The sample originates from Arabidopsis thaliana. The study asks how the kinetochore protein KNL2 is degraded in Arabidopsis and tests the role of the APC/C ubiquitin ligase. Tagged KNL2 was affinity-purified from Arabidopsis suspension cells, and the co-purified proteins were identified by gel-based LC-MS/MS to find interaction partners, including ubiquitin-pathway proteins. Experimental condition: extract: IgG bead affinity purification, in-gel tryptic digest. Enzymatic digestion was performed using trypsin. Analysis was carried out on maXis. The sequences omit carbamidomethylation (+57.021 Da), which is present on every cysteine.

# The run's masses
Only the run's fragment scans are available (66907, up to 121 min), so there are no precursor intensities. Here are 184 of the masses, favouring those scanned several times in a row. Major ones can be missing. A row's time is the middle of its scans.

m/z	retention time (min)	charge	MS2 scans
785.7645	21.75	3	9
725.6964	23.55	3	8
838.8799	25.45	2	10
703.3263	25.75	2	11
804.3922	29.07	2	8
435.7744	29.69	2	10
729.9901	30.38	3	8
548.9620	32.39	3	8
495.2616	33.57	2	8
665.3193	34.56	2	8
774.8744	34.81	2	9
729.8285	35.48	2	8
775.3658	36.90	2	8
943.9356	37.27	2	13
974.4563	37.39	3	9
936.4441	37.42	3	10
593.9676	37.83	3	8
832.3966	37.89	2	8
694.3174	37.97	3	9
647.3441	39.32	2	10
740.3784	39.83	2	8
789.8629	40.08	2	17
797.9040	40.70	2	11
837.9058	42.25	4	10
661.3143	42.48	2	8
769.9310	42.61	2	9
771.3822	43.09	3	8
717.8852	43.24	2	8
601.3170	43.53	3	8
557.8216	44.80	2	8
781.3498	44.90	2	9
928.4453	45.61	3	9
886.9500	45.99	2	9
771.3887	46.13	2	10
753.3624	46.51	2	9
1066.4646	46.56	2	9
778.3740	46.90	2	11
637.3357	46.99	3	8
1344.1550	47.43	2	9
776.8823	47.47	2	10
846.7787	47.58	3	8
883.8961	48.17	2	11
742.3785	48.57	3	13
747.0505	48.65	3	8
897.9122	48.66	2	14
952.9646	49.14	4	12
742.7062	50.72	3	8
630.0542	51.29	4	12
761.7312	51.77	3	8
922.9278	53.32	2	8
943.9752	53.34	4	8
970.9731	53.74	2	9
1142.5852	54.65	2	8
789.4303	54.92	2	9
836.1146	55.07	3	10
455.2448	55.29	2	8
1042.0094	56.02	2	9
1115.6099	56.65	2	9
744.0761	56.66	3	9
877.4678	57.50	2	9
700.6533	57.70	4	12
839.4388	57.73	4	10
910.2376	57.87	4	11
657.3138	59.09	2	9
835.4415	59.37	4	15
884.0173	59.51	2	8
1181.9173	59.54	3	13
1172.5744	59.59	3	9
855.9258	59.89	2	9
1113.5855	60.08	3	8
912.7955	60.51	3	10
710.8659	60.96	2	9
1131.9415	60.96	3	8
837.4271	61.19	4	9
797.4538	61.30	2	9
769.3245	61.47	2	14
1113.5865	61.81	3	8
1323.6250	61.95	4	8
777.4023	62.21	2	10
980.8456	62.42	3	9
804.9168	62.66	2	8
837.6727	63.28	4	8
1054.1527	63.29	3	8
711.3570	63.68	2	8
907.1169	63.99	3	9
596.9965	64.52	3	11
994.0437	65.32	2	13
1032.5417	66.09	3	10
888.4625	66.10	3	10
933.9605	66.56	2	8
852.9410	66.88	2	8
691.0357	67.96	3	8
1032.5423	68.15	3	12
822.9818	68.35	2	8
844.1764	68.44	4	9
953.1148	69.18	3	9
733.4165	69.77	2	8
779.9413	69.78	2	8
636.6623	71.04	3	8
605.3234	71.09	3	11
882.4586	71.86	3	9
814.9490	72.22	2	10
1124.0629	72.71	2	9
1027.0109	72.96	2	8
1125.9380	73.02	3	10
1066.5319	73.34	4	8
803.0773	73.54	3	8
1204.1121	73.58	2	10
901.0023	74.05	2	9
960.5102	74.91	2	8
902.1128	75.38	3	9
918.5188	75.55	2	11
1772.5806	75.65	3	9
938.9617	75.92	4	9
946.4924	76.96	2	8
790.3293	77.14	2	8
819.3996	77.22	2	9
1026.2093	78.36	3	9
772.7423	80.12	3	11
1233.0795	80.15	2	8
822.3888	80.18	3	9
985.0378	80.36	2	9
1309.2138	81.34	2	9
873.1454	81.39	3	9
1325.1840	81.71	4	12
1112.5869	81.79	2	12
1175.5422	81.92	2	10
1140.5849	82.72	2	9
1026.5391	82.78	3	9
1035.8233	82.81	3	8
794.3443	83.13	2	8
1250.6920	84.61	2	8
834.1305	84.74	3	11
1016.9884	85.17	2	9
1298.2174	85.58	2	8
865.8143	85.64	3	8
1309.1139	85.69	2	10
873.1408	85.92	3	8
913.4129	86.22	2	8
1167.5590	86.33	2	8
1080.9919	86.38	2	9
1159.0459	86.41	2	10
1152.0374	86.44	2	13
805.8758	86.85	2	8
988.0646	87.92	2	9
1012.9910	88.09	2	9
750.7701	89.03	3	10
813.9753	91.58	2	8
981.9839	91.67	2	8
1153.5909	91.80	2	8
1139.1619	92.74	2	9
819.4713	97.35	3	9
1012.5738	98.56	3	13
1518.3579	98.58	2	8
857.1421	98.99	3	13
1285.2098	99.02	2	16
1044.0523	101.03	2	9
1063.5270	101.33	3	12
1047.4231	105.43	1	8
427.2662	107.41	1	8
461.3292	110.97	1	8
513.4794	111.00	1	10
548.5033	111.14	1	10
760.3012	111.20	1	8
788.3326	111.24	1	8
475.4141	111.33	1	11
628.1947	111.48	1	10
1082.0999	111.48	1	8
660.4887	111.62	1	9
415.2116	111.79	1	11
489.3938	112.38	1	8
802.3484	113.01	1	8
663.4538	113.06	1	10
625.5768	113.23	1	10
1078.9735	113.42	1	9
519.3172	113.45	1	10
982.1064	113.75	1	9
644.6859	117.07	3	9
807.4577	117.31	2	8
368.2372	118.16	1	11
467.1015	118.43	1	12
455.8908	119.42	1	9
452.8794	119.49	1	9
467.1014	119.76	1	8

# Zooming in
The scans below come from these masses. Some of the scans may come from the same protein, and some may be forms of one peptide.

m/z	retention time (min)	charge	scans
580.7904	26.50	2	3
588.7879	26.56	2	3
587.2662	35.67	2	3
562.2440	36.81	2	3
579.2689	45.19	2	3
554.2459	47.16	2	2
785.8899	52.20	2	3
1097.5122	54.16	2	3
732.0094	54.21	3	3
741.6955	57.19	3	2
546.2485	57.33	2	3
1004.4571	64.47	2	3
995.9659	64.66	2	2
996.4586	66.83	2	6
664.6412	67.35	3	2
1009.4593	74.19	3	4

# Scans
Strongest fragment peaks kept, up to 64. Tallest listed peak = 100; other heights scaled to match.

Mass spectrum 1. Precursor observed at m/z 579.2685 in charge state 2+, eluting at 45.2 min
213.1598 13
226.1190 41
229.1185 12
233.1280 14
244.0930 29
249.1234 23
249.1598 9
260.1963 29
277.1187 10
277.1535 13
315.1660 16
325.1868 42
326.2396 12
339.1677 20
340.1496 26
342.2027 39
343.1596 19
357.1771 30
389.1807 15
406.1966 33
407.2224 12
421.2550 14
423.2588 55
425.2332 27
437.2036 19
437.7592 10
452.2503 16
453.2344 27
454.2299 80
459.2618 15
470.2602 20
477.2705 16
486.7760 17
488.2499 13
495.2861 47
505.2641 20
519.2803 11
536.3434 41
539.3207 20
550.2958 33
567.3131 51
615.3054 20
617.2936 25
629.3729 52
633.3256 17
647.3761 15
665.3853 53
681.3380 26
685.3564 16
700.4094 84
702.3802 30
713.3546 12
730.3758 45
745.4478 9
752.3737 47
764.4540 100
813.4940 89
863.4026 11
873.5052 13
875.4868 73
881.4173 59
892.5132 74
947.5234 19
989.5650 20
Annotated peaks: 421.2550 -> y3 +VFR, 550.2958 -> y4 +E, 681.3380 -> y5 +M, 752.3737 -> y6 +A, 881.4173 -> y7 +E, 277.1187 -> b2 +FE, 863.4026 -> y7-H2O, 249.1234 -> a2
Top hit: FEEAMEVFR
P(correct): 0.90
Alternative assignments: none
Another precursor seems to contribute: DAGVIAGLNVAR [z=2] - 244.0930 -> b3, 343.1596 -> b4, 629.3729 -> y6, 700.4094 -> y7, 813.4940 -> y8

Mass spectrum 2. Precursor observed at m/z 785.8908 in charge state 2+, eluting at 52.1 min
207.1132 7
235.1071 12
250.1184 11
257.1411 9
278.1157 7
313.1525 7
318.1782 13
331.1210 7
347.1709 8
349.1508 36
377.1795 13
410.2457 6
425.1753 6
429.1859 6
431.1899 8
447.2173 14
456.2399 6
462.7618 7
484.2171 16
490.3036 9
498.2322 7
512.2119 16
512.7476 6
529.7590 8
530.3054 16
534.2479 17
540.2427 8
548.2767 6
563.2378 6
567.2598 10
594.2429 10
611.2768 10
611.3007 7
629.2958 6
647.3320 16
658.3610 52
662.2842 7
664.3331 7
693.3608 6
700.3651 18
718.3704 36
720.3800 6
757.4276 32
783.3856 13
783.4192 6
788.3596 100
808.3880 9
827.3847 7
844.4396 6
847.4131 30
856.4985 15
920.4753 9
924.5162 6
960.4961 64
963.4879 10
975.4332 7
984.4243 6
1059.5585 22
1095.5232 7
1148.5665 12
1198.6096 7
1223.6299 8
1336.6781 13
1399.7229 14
Annotated peaks: 318.1782 -> y3 +NGK, 447.2173 -> y4 +E, 534.2479 -> y5 +S, 647.3320 -> y6 +L, 718.3704 -> y7 +A, 847.4131 -> y8 +E, 960.4961 -> y9 +L, 1059.5585 -> y10 +V, 1336.6781 -> y12 +NY, 235.1071 -> b2 +AY, 349.1508 -> b3 +N, 512.2119 -> b4 +Y, 611.2768 -> b5 +V, 700.3651 -> y7-H2O, 207.1132 -> a2, 484.2171 -> a4, 331.1210 -> internal-SEN, 377.1795 -> internal-NYV, 540.2427 -> internal-YNYV
Top hit: AYNYVLEALSENGK
P(correct): 0.99
Alternative assignments: none

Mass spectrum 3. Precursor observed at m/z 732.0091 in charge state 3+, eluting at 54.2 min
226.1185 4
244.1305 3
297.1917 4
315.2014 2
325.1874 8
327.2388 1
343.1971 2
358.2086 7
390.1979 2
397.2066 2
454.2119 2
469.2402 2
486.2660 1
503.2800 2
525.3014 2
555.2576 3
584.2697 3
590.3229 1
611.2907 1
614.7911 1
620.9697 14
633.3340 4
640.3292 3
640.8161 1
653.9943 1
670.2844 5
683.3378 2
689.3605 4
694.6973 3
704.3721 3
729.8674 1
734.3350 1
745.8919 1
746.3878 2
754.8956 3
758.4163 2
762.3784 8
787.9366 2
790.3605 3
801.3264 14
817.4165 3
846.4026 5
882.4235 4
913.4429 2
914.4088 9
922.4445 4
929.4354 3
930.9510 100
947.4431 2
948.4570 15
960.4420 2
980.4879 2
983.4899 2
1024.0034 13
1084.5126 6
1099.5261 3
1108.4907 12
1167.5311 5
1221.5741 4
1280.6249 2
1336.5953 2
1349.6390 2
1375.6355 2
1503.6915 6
Annotated peaks: 454.2119 -> y3 +CFK, 555.2576 -> y4 +T, 670.2844 -> y5 +D, 801.3264 -> y6 +M, 914.4088 -> y7 +L, 1084.5126 -> y9 +GL, 683.3378 -> b6, 846.4026 -> b7 +Y, 947.4431 -> b8 +T, 1167.5311 -> b10 +YG, 584.2697 -> b10 2+, 1280.6249 -> b11 +L, 640.8161 -> b11 2+, 325.1874 -> b3-NH3, 929.4354 -> b8-H2O
Top hit: NVKPDEYTYGLLMDTCFK
P(correct): 0.99
Alternative assignments: none

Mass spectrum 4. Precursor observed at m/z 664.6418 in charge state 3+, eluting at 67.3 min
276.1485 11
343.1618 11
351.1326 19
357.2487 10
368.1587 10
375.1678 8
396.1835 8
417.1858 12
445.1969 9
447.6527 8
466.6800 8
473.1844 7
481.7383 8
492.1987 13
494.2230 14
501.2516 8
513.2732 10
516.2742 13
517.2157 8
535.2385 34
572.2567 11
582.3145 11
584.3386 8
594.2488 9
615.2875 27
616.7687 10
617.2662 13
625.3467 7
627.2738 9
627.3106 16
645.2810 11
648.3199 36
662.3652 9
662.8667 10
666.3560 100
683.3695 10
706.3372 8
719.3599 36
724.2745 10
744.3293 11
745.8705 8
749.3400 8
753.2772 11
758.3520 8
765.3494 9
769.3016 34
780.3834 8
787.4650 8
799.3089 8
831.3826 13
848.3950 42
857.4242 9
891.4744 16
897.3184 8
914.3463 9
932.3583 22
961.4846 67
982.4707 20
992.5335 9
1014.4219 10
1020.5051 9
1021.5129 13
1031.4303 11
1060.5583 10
Annotated peaks: 535.2385 -> y5, 648.3199 -> y6 +L, 719.3599 -> y7 +A, 848.3950 -> y8 +E, 961.4846 -> y9 +L, 1060.5583 -> y10 +V, 492.1987 -> b5, 769.3016 -> b7 +YN, 932.3583 -> b8 +Y, 1031.4303 -> b9 +V, 517.2157 -> y5-H2O, 831.3826 -> y8-NH3, 914.3463 -> b8-H2O, 1014.4219 -> b9-NH3, 445.1969 -> internal-LSEN[Deamidated]
Top hit: MSAMAYNYVLEALSEN[Deamidated]GK
P(correct): 0.85
Alternative assignments: something unlisted (0.15)

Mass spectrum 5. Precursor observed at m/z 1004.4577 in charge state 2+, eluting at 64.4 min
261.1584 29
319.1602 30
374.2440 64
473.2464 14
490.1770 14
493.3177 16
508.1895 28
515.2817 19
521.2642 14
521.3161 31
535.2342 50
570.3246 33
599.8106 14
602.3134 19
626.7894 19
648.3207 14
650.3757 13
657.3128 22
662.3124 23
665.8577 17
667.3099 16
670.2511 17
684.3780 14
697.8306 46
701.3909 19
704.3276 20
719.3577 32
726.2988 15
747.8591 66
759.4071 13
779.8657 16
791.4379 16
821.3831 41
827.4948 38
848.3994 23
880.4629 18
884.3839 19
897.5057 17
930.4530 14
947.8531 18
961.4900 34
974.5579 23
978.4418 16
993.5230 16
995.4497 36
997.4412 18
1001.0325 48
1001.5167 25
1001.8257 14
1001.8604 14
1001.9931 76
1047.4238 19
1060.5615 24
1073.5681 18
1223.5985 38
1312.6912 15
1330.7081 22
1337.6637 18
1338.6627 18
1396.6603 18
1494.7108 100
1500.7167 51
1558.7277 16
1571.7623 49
Relative to scan 4, the neutral mass is about 16.00 Da heavier. The peaks in common include scan 4's y5, y6, y7, y8, y9 and y10. Shifted by that mass: that scan's b5 to 508.1895, b9 to 1047.4238.
Annotated peaks: 319.1602 -> y3 +N[Deamidated]GK, 535.2342 -> y5 +SE, 648.3207 -> y6 +L, 719.3577 -> y7 +A, 848.3994 -> y8 +E, 961.4900 -> y9 +L, 1060.5615 -> y10 +V, 1223.5985 -> y11 +Y, 1337.6637 -> y12 +N, 1500.7167 -> y13 +Y, 1571.7623 -> y14 +A, 508.1895 -> b5, 1047.4238 -> b9, 490.1770 -> b5-H2O, 995.4497 -> prec-H2O 2+, 1338.6627 -> y12 M+1
Top hit: MSAM[Oxidation]AYNYVLEALSEN[Deamidated]GK
P(correct): 0.95
Alternative assignments: none

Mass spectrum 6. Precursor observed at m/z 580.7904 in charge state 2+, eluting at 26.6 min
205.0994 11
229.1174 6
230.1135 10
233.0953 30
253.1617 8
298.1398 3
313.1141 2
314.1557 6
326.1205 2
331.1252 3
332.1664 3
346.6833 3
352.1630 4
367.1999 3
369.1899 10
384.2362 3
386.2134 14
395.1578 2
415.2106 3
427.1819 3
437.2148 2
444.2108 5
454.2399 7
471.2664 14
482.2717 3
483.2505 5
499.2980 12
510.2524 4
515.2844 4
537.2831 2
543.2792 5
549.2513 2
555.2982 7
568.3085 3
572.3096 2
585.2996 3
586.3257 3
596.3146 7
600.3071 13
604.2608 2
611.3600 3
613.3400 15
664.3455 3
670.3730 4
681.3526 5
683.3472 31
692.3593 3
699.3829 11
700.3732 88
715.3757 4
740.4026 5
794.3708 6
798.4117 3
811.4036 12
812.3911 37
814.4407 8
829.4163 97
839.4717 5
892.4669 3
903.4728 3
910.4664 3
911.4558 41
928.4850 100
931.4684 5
Annotated peaks: 230.1135 -> y2 +PN, 386.2134 -> y3 +R, 499.2980 -> y4 +L, 613.3400 -> y5 +N, 700.3732 -> y6 +S, 829.4163 -> y7 +E, 415.2106 -> y7 2+, 928.4850 -> y8 +V, 233.0953 -> b2 +TM, 332.1664 -> b3 +V, 931.4684 -> b8, 369.1899 -> y3-NH3, 482.2717 -> y4-NH3, 596.3146 -> y5-NH3, 683.3472 -> y6-NH3, 811.4036 -> y7-H2O, 812.3911 -> y7-NH3, 910.4664 -> y8-H2O, 911.4558 -> y8-NH3, 314.1557 -> b3-H2O, 205.0994 -> a2, 903.4728 -> a8, 229.1174 -> internal-VE, 313.1141 -> internal-ESN-H2O, 331.1252 -> internal-ESN, 384.2362 -> internal-NLR, 444.2108 -> internal-ESNL, 471.2664 -> internal-SNLR
Top hit: TMVESNLRPN
P(correct): 0.99
Alternative assignments: none

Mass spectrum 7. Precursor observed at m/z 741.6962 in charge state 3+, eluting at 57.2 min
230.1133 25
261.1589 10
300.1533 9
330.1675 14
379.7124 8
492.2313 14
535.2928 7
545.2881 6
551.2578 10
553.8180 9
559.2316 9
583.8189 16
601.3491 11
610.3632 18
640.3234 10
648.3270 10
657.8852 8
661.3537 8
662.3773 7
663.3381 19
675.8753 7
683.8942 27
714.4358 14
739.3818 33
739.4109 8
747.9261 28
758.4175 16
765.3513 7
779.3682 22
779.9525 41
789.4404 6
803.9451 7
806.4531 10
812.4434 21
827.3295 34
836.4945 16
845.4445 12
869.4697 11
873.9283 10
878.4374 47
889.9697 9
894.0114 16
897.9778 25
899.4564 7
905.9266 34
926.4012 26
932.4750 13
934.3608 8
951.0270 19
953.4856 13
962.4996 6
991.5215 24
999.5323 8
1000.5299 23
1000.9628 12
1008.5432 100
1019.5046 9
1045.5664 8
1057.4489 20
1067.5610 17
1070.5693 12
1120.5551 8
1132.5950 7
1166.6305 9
Annotated peaks: 261.1589 -> y3 +GGK, 492.2313 -> y5 +CA, 827.3295 -> y8 +N[Deamidated]GY, 926.4012 -> y9 +V, 1057.4489 -> y10 +M, 535.2928 -> b5, 806.4531 -> b8 +LGT, 1067.5610 -> b10 +FN, 1166.6305 -> b11 +V, 583.8189 -> b11 2+, 789.4404 -> b8-NH3, 640.3234 -> b12-H2O 2+
Top hit: HLAVNLGTFNVMVN[Deamidated]GYCAGGK
P(correct): 0.85
Alternative assignments: something unlisted (0.15)

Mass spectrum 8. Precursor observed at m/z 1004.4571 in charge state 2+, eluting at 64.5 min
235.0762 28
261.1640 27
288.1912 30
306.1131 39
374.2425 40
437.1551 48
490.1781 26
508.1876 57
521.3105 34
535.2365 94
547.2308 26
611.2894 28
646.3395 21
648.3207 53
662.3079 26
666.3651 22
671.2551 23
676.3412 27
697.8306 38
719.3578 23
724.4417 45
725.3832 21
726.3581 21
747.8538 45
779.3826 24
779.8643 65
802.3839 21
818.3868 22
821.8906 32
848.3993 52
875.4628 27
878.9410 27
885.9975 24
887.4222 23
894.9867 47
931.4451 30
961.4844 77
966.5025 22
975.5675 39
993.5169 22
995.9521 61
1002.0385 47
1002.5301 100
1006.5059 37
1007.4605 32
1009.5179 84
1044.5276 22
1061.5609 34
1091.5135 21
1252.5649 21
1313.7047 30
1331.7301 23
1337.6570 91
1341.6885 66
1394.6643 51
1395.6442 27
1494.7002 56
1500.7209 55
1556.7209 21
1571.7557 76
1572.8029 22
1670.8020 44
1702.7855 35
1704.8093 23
The same precursor as scan 5 and at about the same time. A modification may sit on another residue here, which would move the fragments between the two sites. The peaks in common include scan 5's y5, y6, y7, y8, y9, y12, y13 and y14.
Annotated peaks: 535.2365 -> y5, 648.3207 -> y6 +L, 719.3578 -> y7 +A, 848.3993 -> y8 +E, 961.4844 -> y9 +L, 1337.6570 -> y12 +NYV, 1500.7209 -> y13 +Y, 1571.7557 -> y14 +A, 1702.7855 -> y15 +M, 887.4222 -> y16 2+ +A, 235.0762 -> b2 +M[Oxidation]S, 306.1131 -> b3 +A, 437.1551 -> b4 +M, 508.1876 -> b5 +A, 671.2551 -> b6 +Y, 490.1781 -> b5-H2O, 995.9521 -> prec-NH3 2+
Top hit: M[Oxidation]SAMAYNYVLEALSEN[Deamidated]GK
P(correct): 0.80
Alternative assignments: something unlisted (0.20)

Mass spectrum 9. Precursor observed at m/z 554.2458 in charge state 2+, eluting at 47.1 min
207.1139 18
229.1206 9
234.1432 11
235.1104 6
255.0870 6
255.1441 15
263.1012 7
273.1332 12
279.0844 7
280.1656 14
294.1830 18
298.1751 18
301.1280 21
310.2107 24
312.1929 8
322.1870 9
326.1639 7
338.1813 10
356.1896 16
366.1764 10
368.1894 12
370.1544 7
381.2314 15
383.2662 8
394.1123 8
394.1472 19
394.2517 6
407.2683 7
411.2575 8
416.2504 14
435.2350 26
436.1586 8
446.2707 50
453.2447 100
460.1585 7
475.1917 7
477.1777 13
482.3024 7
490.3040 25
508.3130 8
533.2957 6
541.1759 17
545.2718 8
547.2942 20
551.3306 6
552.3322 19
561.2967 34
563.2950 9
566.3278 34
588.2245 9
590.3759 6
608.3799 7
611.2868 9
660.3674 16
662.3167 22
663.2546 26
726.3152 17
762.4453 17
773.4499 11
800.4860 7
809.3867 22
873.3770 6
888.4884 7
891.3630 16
Annotated peaks: 234.1432 -> y2 +SK, 611.2868 -> y5 +MM[Oxidation]V, 726.3152 -> y6 +D, 873.3770 -> y7 +F, 235.1104 -> b2 +SF, 416.2504 -> y4-CH4SO, 662.3167 -> y6-CH4SO, 809.3867 -> y7-CH4SO, 207.1139 -> a2
Top hit: SFFDMM[Oxidation]VSK
P(correct): 0.50
Alternative assignments: SFFDM[Oxidation]MVSK (0.40)
The peaks do not settle the modification site.

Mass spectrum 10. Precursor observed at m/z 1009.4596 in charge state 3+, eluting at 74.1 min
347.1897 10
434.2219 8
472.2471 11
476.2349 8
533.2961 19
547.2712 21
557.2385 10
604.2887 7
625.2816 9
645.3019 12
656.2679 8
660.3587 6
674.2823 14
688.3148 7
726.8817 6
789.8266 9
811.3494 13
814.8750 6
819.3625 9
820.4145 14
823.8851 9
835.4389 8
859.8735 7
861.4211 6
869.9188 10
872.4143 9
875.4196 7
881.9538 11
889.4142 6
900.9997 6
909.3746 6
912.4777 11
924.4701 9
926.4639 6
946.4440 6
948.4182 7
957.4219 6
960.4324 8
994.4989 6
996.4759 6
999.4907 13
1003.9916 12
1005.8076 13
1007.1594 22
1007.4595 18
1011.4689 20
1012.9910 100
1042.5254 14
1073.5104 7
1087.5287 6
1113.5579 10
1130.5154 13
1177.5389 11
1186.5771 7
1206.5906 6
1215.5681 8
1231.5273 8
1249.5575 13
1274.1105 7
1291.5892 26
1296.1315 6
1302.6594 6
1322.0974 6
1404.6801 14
Annotated peaks: 347.1897 -> y3 +AEK, 476.2349 -> y4 +E, 547.2712 -> y5 +A, 660.3587 -> y6 +L, 1291.5892 -> y11, 1404.6801 -> y12 +L, 823.8851 -> y14 2+ +NQ, 889.4142 -> y15 2+ +M, 674.2823 -> b6, 1249.5575 -> b11, 999.4907 -> y9-NH3, 1113.5579 -> y10-H2O, 814.8750 -> y14-H2O 2+, 656.2679 -> b6-H2O, 1231.5273 -> b11-H2O
Top hit: CSPDTLSFNNLMNQLCDNELLAEAEK
P(correct): 0.90
Alternative assignments: none

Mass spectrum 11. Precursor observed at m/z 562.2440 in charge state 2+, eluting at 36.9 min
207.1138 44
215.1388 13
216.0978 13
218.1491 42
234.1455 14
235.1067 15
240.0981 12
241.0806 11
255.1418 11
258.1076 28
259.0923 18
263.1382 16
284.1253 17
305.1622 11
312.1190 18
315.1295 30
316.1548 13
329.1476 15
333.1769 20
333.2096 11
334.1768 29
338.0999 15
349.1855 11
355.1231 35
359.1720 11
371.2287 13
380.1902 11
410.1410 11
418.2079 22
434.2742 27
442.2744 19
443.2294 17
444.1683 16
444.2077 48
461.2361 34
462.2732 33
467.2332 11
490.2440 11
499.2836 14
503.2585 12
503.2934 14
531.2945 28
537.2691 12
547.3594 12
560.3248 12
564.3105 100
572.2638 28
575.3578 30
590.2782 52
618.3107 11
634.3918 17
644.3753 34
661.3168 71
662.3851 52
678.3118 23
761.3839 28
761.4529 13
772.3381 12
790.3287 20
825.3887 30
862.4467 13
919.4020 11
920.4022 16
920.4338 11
Annotated peaks: 234.1455 -> y2 +SK, 333.2096 -> y3 +V, 235.1067 -> b2 +SF, 678.3118 -> y6-CH4SO, 207.1138 -> a2
Top hit: SFFDM[Oxidation]M[Oxidation]VSK
P(correct): 0.90
Alternative assignments: none

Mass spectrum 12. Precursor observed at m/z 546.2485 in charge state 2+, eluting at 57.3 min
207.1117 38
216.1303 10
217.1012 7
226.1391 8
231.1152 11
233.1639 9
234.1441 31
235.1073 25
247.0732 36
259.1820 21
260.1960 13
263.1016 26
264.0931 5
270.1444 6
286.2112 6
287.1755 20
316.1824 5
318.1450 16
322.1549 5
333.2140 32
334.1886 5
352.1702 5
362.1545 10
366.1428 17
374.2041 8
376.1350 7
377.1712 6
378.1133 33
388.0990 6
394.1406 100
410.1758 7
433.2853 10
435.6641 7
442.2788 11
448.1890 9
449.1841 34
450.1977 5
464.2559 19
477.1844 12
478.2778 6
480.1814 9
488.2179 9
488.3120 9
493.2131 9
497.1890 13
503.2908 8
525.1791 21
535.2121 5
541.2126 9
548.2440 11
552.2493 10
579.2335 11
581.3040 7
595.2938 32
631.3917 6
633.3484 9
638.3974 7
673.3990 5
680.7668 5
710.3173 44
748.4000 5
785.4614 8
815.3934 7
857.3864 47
Compared with scan 11, the neutral mass is about 31.99 Da lighter. The peaks in common include scan 11's b2, y2 and y3.
Annotated peaks: 234.1441 -> y2 +SK, 333.2140 -> y3 +V, 464.2559 -> y4 +M, 595.2938 -> y5 +M, 710.3173 -> y6 +D, 857.3864 -> y7 +F, 235.1073 -> b2 +SF, 216.1303 -> y2-H2O, 316.1824 -> y3-NH3, 207.1117 -> a2, 318.1450 -> internal-MVS, 362.1545 -> internal-MMV, 378.1133 -> internal-DMM, 394.1406 -> internal-FDM, 477.1844 -> internal-DMMV, 525.1791 -> internal-FDMM, 541.2126 -> internal-FFDM
Top hit: SFFDMMVSK
P(correct): 0.99
Alternative assignments: none

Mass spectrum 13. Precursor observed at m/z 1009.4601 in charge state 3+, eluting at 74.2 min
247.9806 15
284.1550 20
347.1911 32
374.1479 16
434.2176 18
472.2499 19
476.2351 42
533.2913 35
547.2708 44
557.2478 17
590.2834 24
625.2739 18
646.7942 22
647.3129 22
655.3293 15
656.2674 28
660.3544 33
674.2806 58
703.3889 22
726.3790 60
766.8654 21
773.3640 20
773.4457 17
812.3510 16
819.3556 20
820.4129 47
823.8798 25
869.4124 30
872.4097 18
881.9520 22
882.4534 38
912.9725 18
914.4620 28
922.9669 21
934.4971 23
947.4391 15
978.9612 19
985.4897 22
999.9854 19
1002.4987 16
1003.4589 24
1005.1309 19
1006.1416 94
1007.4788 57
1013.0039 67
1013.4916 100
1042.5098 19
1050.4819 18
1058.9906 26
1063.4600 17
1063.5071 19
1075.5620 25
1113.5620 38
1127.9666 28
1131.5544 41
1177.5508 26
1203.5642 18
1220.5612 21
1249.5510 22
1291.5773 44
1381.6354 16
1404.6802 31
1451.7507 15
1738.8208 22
The same precursor as scan 10 and at about the same time. Recurring here: scan 10's b11, y3, y4, y5, y6, y11, y12 and y14 2+.
Annotated peaks: 347.1911 -> y3 +AEK, 476.2351 -> y4 +E, 547.2708 -> y5 +A, 660.3544 -> y6 +L, 773.4457 -> y7 +L, 1131.5544 -> y10 +DNE, 1291.5773 -> y11 +C, 1404.6802 -> y12 +L, 766.8654 -> y13 2+ +Q, 823.8798 -> y14 2+ +N, 674.2806 -> b6, 1249.5510 -> b11, 1381.6354 -> y24-NH3 2+, 656.2674 -> b6-H2O, 1003.4589 -> prec-H2O 3+, 374.1479 -> internal-MNQ
Top hit: CSPDTLSFNNLMNQLCDNELLAEAEK
P(correct): 0.90
Alternative assignments: none

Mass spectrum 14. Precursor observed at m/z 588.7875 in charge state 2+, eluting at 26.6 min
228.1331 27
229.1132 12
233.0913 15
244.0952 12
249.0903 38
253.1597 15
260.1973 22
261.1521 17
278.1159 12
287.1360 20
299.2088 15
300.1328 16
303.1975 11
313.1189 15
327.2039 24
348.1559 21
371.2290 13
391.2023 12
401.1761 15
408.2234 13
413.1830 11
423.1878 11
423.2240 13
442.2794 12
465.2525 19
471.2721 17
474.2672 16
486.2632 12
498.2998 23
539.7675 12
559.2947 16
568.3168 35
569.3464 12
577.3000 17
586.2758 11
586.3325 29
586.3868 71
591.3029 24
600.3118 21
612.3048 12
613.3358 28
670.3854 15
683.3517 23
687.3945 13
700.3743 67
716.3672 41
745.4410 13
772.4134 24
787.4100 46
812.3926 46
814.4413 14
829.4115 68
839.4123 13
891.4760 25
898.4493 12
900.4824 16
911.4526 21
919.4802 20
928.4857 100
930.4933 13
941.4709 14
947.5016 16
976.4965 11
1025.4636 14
Relative to scan 6, the neutral mass is about 15.99 Da heavier. The peaks in common include that scan's y5, y6, y7 and y8. Moved by the same mass: that scan's b2 to 249.0903, b3 to 348.1559.
Annotated peaks: 613.3358 -> y5, 700.3743 -> y6 +S, 829.4115 -> y7 +E, 928.4857 -> y8 +V, 249.0903 -> b2 +TM[Oxidation], 348.1559 -> b3 +V, 683.3517 -> y6-NH3, 812.3926 -> y7-NH3, 911.4526 -> y8-NH3
Top hit: TM[Oxidation]VESNLRPN
P(correct): 0.65
Alternative assignments: something unlisted (0.35)

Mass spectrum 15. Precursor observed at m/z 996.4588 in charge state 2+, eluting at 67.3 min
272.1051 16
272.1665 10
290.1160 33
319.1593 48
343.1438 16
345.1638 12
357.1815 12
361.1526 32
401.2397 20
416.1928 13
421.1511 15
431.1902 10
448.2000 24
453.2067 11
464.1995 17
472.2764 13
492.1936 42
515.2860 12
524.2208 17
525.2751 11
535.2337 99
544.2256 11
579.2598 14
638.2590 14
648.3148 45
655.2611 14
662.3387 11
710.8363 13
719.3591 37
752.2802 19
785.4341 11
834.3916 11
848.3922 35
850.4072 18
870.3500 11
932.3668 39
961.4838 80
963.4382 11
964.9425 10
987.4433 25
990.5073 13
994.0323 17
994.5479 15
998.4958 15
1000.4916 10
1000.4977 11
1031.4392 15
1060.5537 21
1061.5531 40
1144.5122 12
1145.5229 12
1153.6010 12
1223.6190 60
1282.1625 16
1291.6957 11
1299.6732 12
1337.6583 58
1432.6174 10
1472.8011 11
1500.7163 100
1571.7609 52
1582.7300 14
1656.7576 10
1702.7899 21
The same neutral mass as scan 4, at another charge and at about the same time. Shared peaks include that scan's b8, b9, y5, y6, y7, y8, y9 and y10.
Annotated peaks: 319.1593 -> y3 +N[Deamidated]GK, 448.2000 -> y4 +E, 535.2337 -> y5 +S, 648.3148 -> y6 +L, 719.3591 -> y7 +A, 848.3922 -> y8 +E, 961.4838 -> y9 +L, 1060.5537 -> y10 +V, 1223.6190 -> y11 +Y, 1337.6583 -> y12 +N, 1500.7163 -> y13 +Y, 1571.7609 -> y14 +A, 1702.7899 -> y15 +M, 290.1160 -> b3 +MSA, 421.1511 -> b4 +M, 492.1936 -> b5 +A, 655.2611 -> b6 +Y, 932.3668 -> b8 +NY, 1031.4392 -> b9 +V, 1144.5122 -> b10 +L, 272.1051 -> b3-H2O, 752.2802 -> b7-NH3, 1656.7576 -> b15-NH3, 464.1995 -> a5, 987.4433 -> prec-H2O 2+, 361.1526 -> internal-SAMA, 1145.5229 -> b10 M+1
Top hit: MSAMAYNYVLEALSEN[Deamidated]GK
P(correct): 0.95
Alternative assignments: none

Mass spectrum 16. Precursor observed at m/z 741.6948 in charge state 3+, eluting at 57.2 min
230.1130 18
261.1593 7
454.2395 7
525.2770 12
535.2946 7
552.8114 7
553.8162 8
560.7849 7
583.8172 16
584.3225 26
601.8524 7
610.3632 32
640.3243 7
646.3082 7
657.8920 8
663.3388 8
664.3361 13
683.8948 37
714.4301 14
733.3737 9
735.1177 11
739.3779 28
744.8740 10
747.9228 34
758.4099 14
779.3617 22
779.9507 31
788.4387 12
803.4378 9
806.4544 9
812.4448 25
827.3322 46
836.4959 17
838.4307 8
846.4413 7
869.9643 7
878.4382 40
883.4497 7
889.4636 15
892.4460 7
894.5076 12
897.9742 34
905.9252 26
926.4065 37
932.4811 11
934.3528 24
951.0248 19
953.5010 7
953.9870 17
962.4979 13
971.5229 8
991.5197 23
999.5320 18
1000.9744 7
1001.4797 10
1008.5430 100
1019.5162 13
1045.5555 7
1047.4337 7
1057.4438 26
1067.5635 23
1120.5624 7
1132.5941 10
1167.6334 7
Same precursor as scan 7 and at about the same time. Shared peaks include that scan's b5, b8, b10, b11 2+, y3, y8, y9 and y10.
Annotated peaks: 261.1593 -> y3 +GGK, 827.3322 -> y8, 926.4065 -> y9 +V, 1057.4438 -> y10 +M, 535.2946 -> b5, 806.4544 -> b8 +LGT, 1067.5635 -> b10 +FN, 583.8172 -> b11 2+ +V, 788.4387 -> b8-H2O, 525.2770 -> b10-H2O 2+, 640.3243 -> b12-H2O 2+, 1001.4797 -> b19-H2O 2+
Top hit: HLAVNLGTFNVMVN[Deamidated]GYCAGGK
P(correct): 0.65
Alternative assignments: something unlisted (0.35)

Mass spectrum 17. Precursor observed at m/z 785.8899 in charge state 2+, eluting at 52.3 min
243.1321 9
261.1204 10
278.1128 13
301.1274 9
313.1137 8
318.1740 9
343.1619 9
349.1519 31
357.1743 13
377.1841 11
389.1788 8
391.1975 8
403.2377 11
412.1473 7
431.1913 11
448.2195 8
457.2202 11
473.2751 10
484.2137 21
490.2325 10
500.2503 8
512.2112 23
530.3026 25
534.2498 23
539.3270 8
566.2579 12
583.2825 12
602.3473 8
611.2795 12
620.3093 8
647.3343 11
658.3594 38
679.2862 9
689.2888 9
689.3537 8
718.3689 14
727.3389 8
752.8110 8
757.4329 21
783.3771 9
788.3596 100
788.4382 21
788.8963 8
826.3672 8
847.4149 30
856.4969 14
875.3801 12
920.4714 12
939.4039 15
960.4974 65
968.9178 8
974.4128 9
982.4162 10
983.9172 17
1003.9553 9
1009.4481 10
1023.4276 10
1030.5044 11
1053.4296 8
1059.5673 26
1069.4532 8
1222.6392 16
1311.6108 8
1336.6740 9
Same precursor as scan 2 and at about the same time. Recurring here: that scan's y3, y5, y6, y7, y8, y9, y10 and y12.
Annotated peaks: 318.1740 -> y3 +NGK, 534.2498 -> y5 +SE, 647.3343 -> y6 +L, 718.3689 -> y7 +A, 847.4149 -> y8 +E, 960.4974 -> y9 +L, 1059.5673 -> y10 +V, 1222.6392 -> y11 +Y, 1336.6740 -> y12 +N, 349.1519 -> b3 +AYN, 512.2112 -> b4 +Y, 611.2795 -> b5 +V, 583.2825 -> a5, 377.1841 -> internal-NYV
Top hit: AYNYVLEALSENGK
P(correct): 0.99
Alternative assignments: none

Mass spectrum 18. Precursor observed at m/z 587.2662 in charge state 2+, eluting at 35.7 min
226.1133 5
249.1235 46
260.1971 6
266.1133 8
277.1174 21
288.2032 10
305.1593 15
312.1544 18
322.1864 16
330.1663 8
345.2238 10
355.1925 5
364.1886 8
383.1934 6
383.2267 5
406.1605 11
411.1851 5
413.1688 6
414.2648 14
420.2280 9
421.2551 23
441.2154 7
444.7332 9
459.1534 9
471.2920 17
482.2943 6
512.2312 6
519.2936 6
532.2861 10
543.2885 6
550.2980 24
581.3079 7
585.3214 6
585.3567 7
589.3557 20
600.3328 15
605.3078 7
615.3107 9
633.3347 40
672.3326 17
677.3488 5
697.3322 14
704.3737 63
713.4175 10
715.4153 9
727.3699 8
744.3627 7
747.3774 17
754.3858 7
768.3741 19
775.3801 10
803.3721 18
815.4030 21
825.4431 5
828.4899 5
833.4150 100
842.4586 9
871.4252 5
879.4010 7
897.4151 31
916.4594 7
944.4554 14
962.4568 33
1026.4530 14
Relative to scan 1, this peptide measures about 16.00 Da heavier. Shared peaks include that scan's b2, y3 and y4. Moved by the same mass: scan 1's y5 to 697.3322, y6 to 768.3741, y7 to 897.4151.
Annotated peaks: 322.1864 -> y2 +FR, 421.2551 -> y3 +V, 550.2980 -> y4 +E, 697.3322 -> y5 +M[Oxidation], 768.3741 -> y6 +A, 897.4151 -> y7 +E, 1026.4530 -> y8 +E, 277.1174 -> b2 +FE, 406.1605 -> b3 +E, 305.1593 -> y2-NH3, 532.2861 -> y4-H2O, 633.3347 -> y5-CH4SO, 704.3737 -> y6-CH4SO, 833.4150 -> y7-CH4SO, 879.4010 -> y7-H2O, 962.4568 -> y8-CH4SO, 249.1235 -> a2
Top hit: FEEAM[Oxidation]EVFR
P(correct): 0.99
Alternative assignments: none

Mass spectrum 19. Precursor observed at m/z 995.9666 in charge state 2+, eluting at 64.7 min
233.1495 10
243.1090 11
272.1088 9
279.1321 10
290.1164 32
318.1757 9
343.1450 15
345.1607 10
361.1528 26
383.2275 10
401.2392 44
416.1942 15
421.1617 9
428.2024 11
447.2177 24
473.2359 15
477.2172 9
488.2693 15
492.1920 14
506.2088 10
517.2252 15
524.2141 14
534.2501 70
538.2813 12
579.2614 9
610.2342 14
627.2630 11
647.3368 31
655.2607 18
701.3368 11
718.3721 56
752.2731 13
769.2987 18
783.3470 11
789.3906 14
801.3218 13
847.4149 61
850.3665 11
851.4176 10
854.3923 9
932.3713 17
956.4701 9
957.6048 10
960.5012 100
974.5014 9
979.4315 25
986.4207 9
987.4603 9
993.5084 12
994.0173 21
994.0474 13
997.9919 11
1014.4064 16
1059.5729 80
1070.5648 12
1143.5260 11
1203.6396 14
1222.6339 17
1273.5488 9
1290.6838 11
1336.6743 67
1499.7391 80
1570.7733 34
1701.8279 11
Against scan 15, this peptide measures about 0.98 Da lighter. Shared peaks include that scan's b3, b4, b5, b6 and b8. Shifted by that mass: that scan's y3 to 318.1757, y4 to 447.2177, y5 to 534.2501, y6 to 647.3368, y7 to 718.3721.
Annotated peaks: 318.1757 -> y3 +NGK, 447.2177 -> y4 +E, 534.2501 -> y5 +S, 647.3368 -> y6 +L, 718.3721 -> y7 +A, 847.4149 -> y8 +E, 960.5012 -> y9 +L, 1059.5729 -> y10 +V, 1222.6339 -> y11 +Y, 1336.6743 -> y12 +N, 1499.7391 -> y13 +Y, 1570.7733 -> y14 +A, 1701.8279 -> y15 +M, 851.4176 -> y15 2+, 290.1164 -> b3 +MSA, 421.1617 -> b4 +M, 492.1920 -> b5 +A, 655.2607 -> b6 +Y, 769.2987 -> b7 +N, 932.3713 -> b8 +Y, 1273.5488 -> b11 +VLE, 517.2252 -> y5-NH3, 701.3368 -> y7-NH3, 272.1088 -> b3-H2O, 752.2731 -> b7-NH3, 1014.4064 -> b9-NH3, 627.2630 -> a6, 987.4603 -> prec-NH3 2+, 361.1528 -> internal-SAMA
Top hit: MSAMAYNYVLEALSENGK
P(correct): 0.99
Alternative assignments: none

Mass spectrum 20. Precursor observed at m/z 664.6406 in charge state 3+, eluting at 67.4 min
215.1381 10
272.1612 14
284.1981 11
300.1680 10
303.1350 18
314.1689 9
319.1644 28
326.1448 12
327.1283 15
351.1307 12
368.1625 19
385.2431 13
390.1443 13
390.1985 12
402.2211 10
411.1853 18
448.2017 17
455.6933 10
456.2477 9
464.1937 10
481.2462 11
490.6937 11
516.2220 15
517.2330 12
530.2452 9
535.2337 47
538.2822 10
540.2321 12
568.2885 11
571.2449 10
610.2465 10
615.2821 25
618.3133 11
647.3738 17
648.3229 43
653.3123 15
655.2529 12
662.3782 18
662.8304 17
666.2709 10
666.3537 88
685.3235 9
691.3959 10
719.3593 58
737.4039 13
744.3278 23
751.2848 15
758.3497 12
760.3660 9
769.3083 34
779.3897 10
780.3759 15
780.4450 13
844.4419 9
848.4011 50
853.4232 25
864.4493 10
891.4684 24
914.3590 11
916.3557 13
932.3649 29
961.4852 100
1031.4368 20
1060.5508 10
The same neutral mass as scan 15, in a different charge state and at about the same time. Recurring here: scan 15's y3, y4, y5, y6, y7, y8, y9 and y10.
Annotated peaks: 319.1644 -> y3 +N[Deamidated]GK, 448.2017 -> y4 +E, 535.2337 -> y5 +S, 648.3229 -> y6 +L, 719.3593 -> y7 +A, 848.4011 -> y8 +E, 961.4852 -> y9 +L, 481.2462 -> y9 2+, 1060.5508 -> y10 +V, 655.2529 -> b6, 769.3083 -> b7 +N, 932.3649 -> b8 +Y, 1031.4368 -> b9 +V, 517.2330 -> y5-H2O, 751.2848 -> b7-H2O, 914.3590 -> b8-H2O, 272.1612 -> internal-ALS, 314.1689 -> internal-LEA
Top hit: MSAMAYNYVLEALSEN[Deamidated]GK
P(correct): 0.95
Alternative assignments: none

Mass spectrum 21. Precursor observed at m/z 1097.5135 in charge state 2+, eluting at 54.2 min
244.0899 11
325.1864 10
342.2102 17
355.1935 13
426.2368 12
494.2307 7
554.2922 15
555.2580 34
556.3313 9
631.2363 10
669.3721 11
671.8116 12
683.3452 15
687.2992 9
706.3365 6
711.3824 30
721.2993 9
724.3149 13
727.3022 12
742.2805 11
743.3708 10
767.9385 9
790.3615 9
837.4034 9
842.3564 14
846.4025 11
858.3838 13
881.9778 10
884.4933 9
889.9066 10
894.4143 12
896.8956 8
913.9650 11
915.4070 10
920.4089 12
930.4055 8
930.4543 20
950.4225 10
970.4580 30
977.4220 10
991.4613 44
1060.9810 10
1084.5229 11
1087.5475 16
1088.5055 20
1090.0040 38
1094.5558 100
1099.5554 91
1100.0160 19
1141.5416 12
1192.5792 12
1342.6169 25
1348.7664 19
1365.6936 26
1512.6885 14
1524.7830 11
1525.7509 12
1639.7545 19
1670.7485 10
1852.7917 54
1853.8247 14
Same neutral mass as scan 3, at another charge and at about the same time. The peaks in common include scan 3's b6, b7, y4 and y9.
Annotated peaks: 555.2580 -> y4, 1084.5229 -> y9, 1852.7917 -> y15, 342.2102 -> b3 +NVK, 554.2922 -> b5 +PD, 683.3452 -> b6 +E, 846.4025 -> b7 +Y, 1639.7545 -> b14, 325.1864 -> b3-NH3, 930.4055 -> b8-NH3, 1088.5055 -> prec-H2O 2+
Top hit: NVKPDEYTYGLLMDTCFK
P(correct): 0.90
Alternative assignments: none

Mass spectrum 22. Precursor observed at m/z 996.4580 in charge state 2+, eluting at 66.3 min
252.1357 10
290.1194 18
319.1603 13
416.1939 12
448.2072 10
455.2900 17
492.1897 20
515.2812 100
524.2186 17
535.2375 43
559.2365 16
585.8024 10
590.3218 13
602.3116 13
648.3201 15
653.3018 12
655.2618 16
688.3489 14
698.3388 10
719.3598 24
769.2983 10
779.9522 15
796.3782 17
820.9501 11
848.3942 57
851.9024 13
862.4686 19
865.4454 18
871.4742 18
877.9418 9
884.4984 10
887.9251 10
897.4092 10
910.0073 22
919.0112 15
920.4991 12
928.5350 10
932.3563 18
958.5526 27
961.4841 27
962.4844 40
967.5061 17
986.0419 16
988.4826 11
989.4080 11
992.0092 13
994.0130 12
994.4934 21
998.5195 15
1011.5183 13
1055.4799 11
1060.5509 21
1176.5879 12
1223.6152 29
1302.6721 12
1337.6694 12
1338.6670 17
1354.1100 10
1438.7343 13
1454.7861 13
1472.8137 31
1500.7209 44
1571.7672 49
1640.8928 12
Same neutral mass as scan 20, in a different charge state. Recurring here: scan 20's y3, y4, y5, y6, y7, y8, y9 and y10.
Annotated peaks: 319.1603 -> y3 +N[Deamidated]GK, 448.2072 -> y4 +E, 535.2375 -> y5 +S, 648.3201 -> y6 +L, 719.3598 -> y7 +A, 848.3942 -> y8 +E, 961.4841 -> y9 +L, 1060.5509 -> y10 +V, 1223.6152 -> y11 +Y, 1337.6694 -> y12 +N, 1500.7209 -> y13 +Y, 1571.7672 -> y14 +A, 851.9024 -> y15 2+ +M, 290.1194 -> b3 +MSA, 492.1897 -> b5 +MA, 655.2618 -> b6 +Y, 769.2983 -> b7 +N, 932.3563 -> b8 +Y, 1338.6670 -> y12 M+1
Top hit: MSAMAYNYVLEALSEN[Deamidated]GK
P(correct): 0.90
Alternative assignments: none

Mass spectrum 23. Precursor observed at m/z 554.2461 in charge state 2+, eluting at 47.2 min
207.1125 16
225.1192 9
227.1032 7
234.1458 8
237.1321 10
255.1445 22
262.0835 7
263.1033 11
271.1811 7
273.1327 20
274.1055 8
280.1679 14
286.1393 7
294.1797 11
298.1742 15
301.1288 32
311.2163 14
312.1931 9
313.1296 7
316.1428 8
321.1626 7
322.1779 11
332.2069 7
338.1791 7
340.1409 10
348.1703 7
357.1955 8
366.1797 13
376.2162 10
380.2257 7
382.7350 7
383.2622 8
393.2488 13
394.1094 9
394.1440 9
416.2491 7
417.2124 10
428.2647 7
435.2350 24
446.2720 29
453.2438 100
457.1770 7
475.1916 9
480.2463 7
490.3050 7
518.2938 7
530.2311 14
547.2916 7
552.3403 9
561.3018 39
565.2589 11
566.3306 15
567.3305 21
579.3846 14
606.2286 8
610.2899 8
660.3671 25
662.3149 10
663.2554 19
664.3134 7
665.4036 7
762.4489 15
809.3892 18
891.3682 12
Annotated peaks: 234.1458 -> y2 +SK, 480.2463 -> y4 +M[Oxidation]V, 416.2491 -> y4-CH4SO, 547.2916 -> y5-CH4SO, 662.3149 -> y6-CH4SO, 809.3892 -> y7-CH4SO, 207.1125 -> a2
Top hit: SFFDMM[Oxidation]VSK
P(correct): 0.80
Alternative assignments: SFFDM[Oxidation]MVSK (0.10)
The peaks do not settle the modification site.

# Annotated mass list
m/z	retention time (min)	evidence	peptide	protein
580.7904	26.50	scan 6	TMVESNLRPN	EMB1796
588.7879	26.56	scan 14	TM[Oxidation]VESNLRPN (uncertain)	EMB1796, if the peptide is right
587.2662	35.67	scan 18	FEEAM[Oxidation]EVFR	EMB1796
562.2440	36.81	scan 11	SFFDM[Oxidation]M[Oxidation]VSK	EMB1796
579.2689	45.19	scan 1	FEEAMEVFR	EMB1796
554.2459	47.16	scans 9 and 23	SFFDMM[Oxidation]VSK (site uncertain)	EMB1796
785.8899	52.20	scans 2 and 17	AYNYVLEALSENGK	EMB1796
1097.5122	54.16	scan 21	NVKPDEYTYGLLMDTCFK	EMB1796
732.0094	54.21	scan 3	NVKPDEYTYGLLMDTCFK	EMB1796
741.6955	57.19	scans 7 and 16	HLAVNLGTFNVMVN[Deamidated]GYCAGGK	EMB1796
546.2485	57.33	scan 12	SFFDMMVSK	EMB1796
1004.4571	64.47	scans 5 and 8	MSAM[Oxidation]AYNYVLEALSEN[Deamidated]GK	EMB1796
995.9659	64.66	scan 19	MSAMAYNYVLEALSENGK	EMB1796
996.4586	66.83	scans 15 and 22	MSAMAYNYVLEALSEN[Deamidated]GK	EMB1796
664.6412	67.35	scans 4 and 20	MSAMAYNYVLEALSEN[Deamidated]GK	EMB1796
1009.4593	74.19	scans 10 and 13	CSPDTLSFNNLMNQLCDNELLAEAEK	EMB1796

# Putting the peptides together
- Scans 1, 2, 3, 4, 5, 6, 7, 9, 10, 11, 12, 13, 15, 17, 18, 19, 20, 21, 22 and 23: 8 peptides of Pentatricopeptide repeat-containing protein At3g49240, mitochondrial (EMB1796, Q9M3A8). These scans cover residues 308-325, 345-374, 381-406, 415-432, 445-454 and 476-484 of its 629 residues. Scans 8, 14 and 16 may belong here too.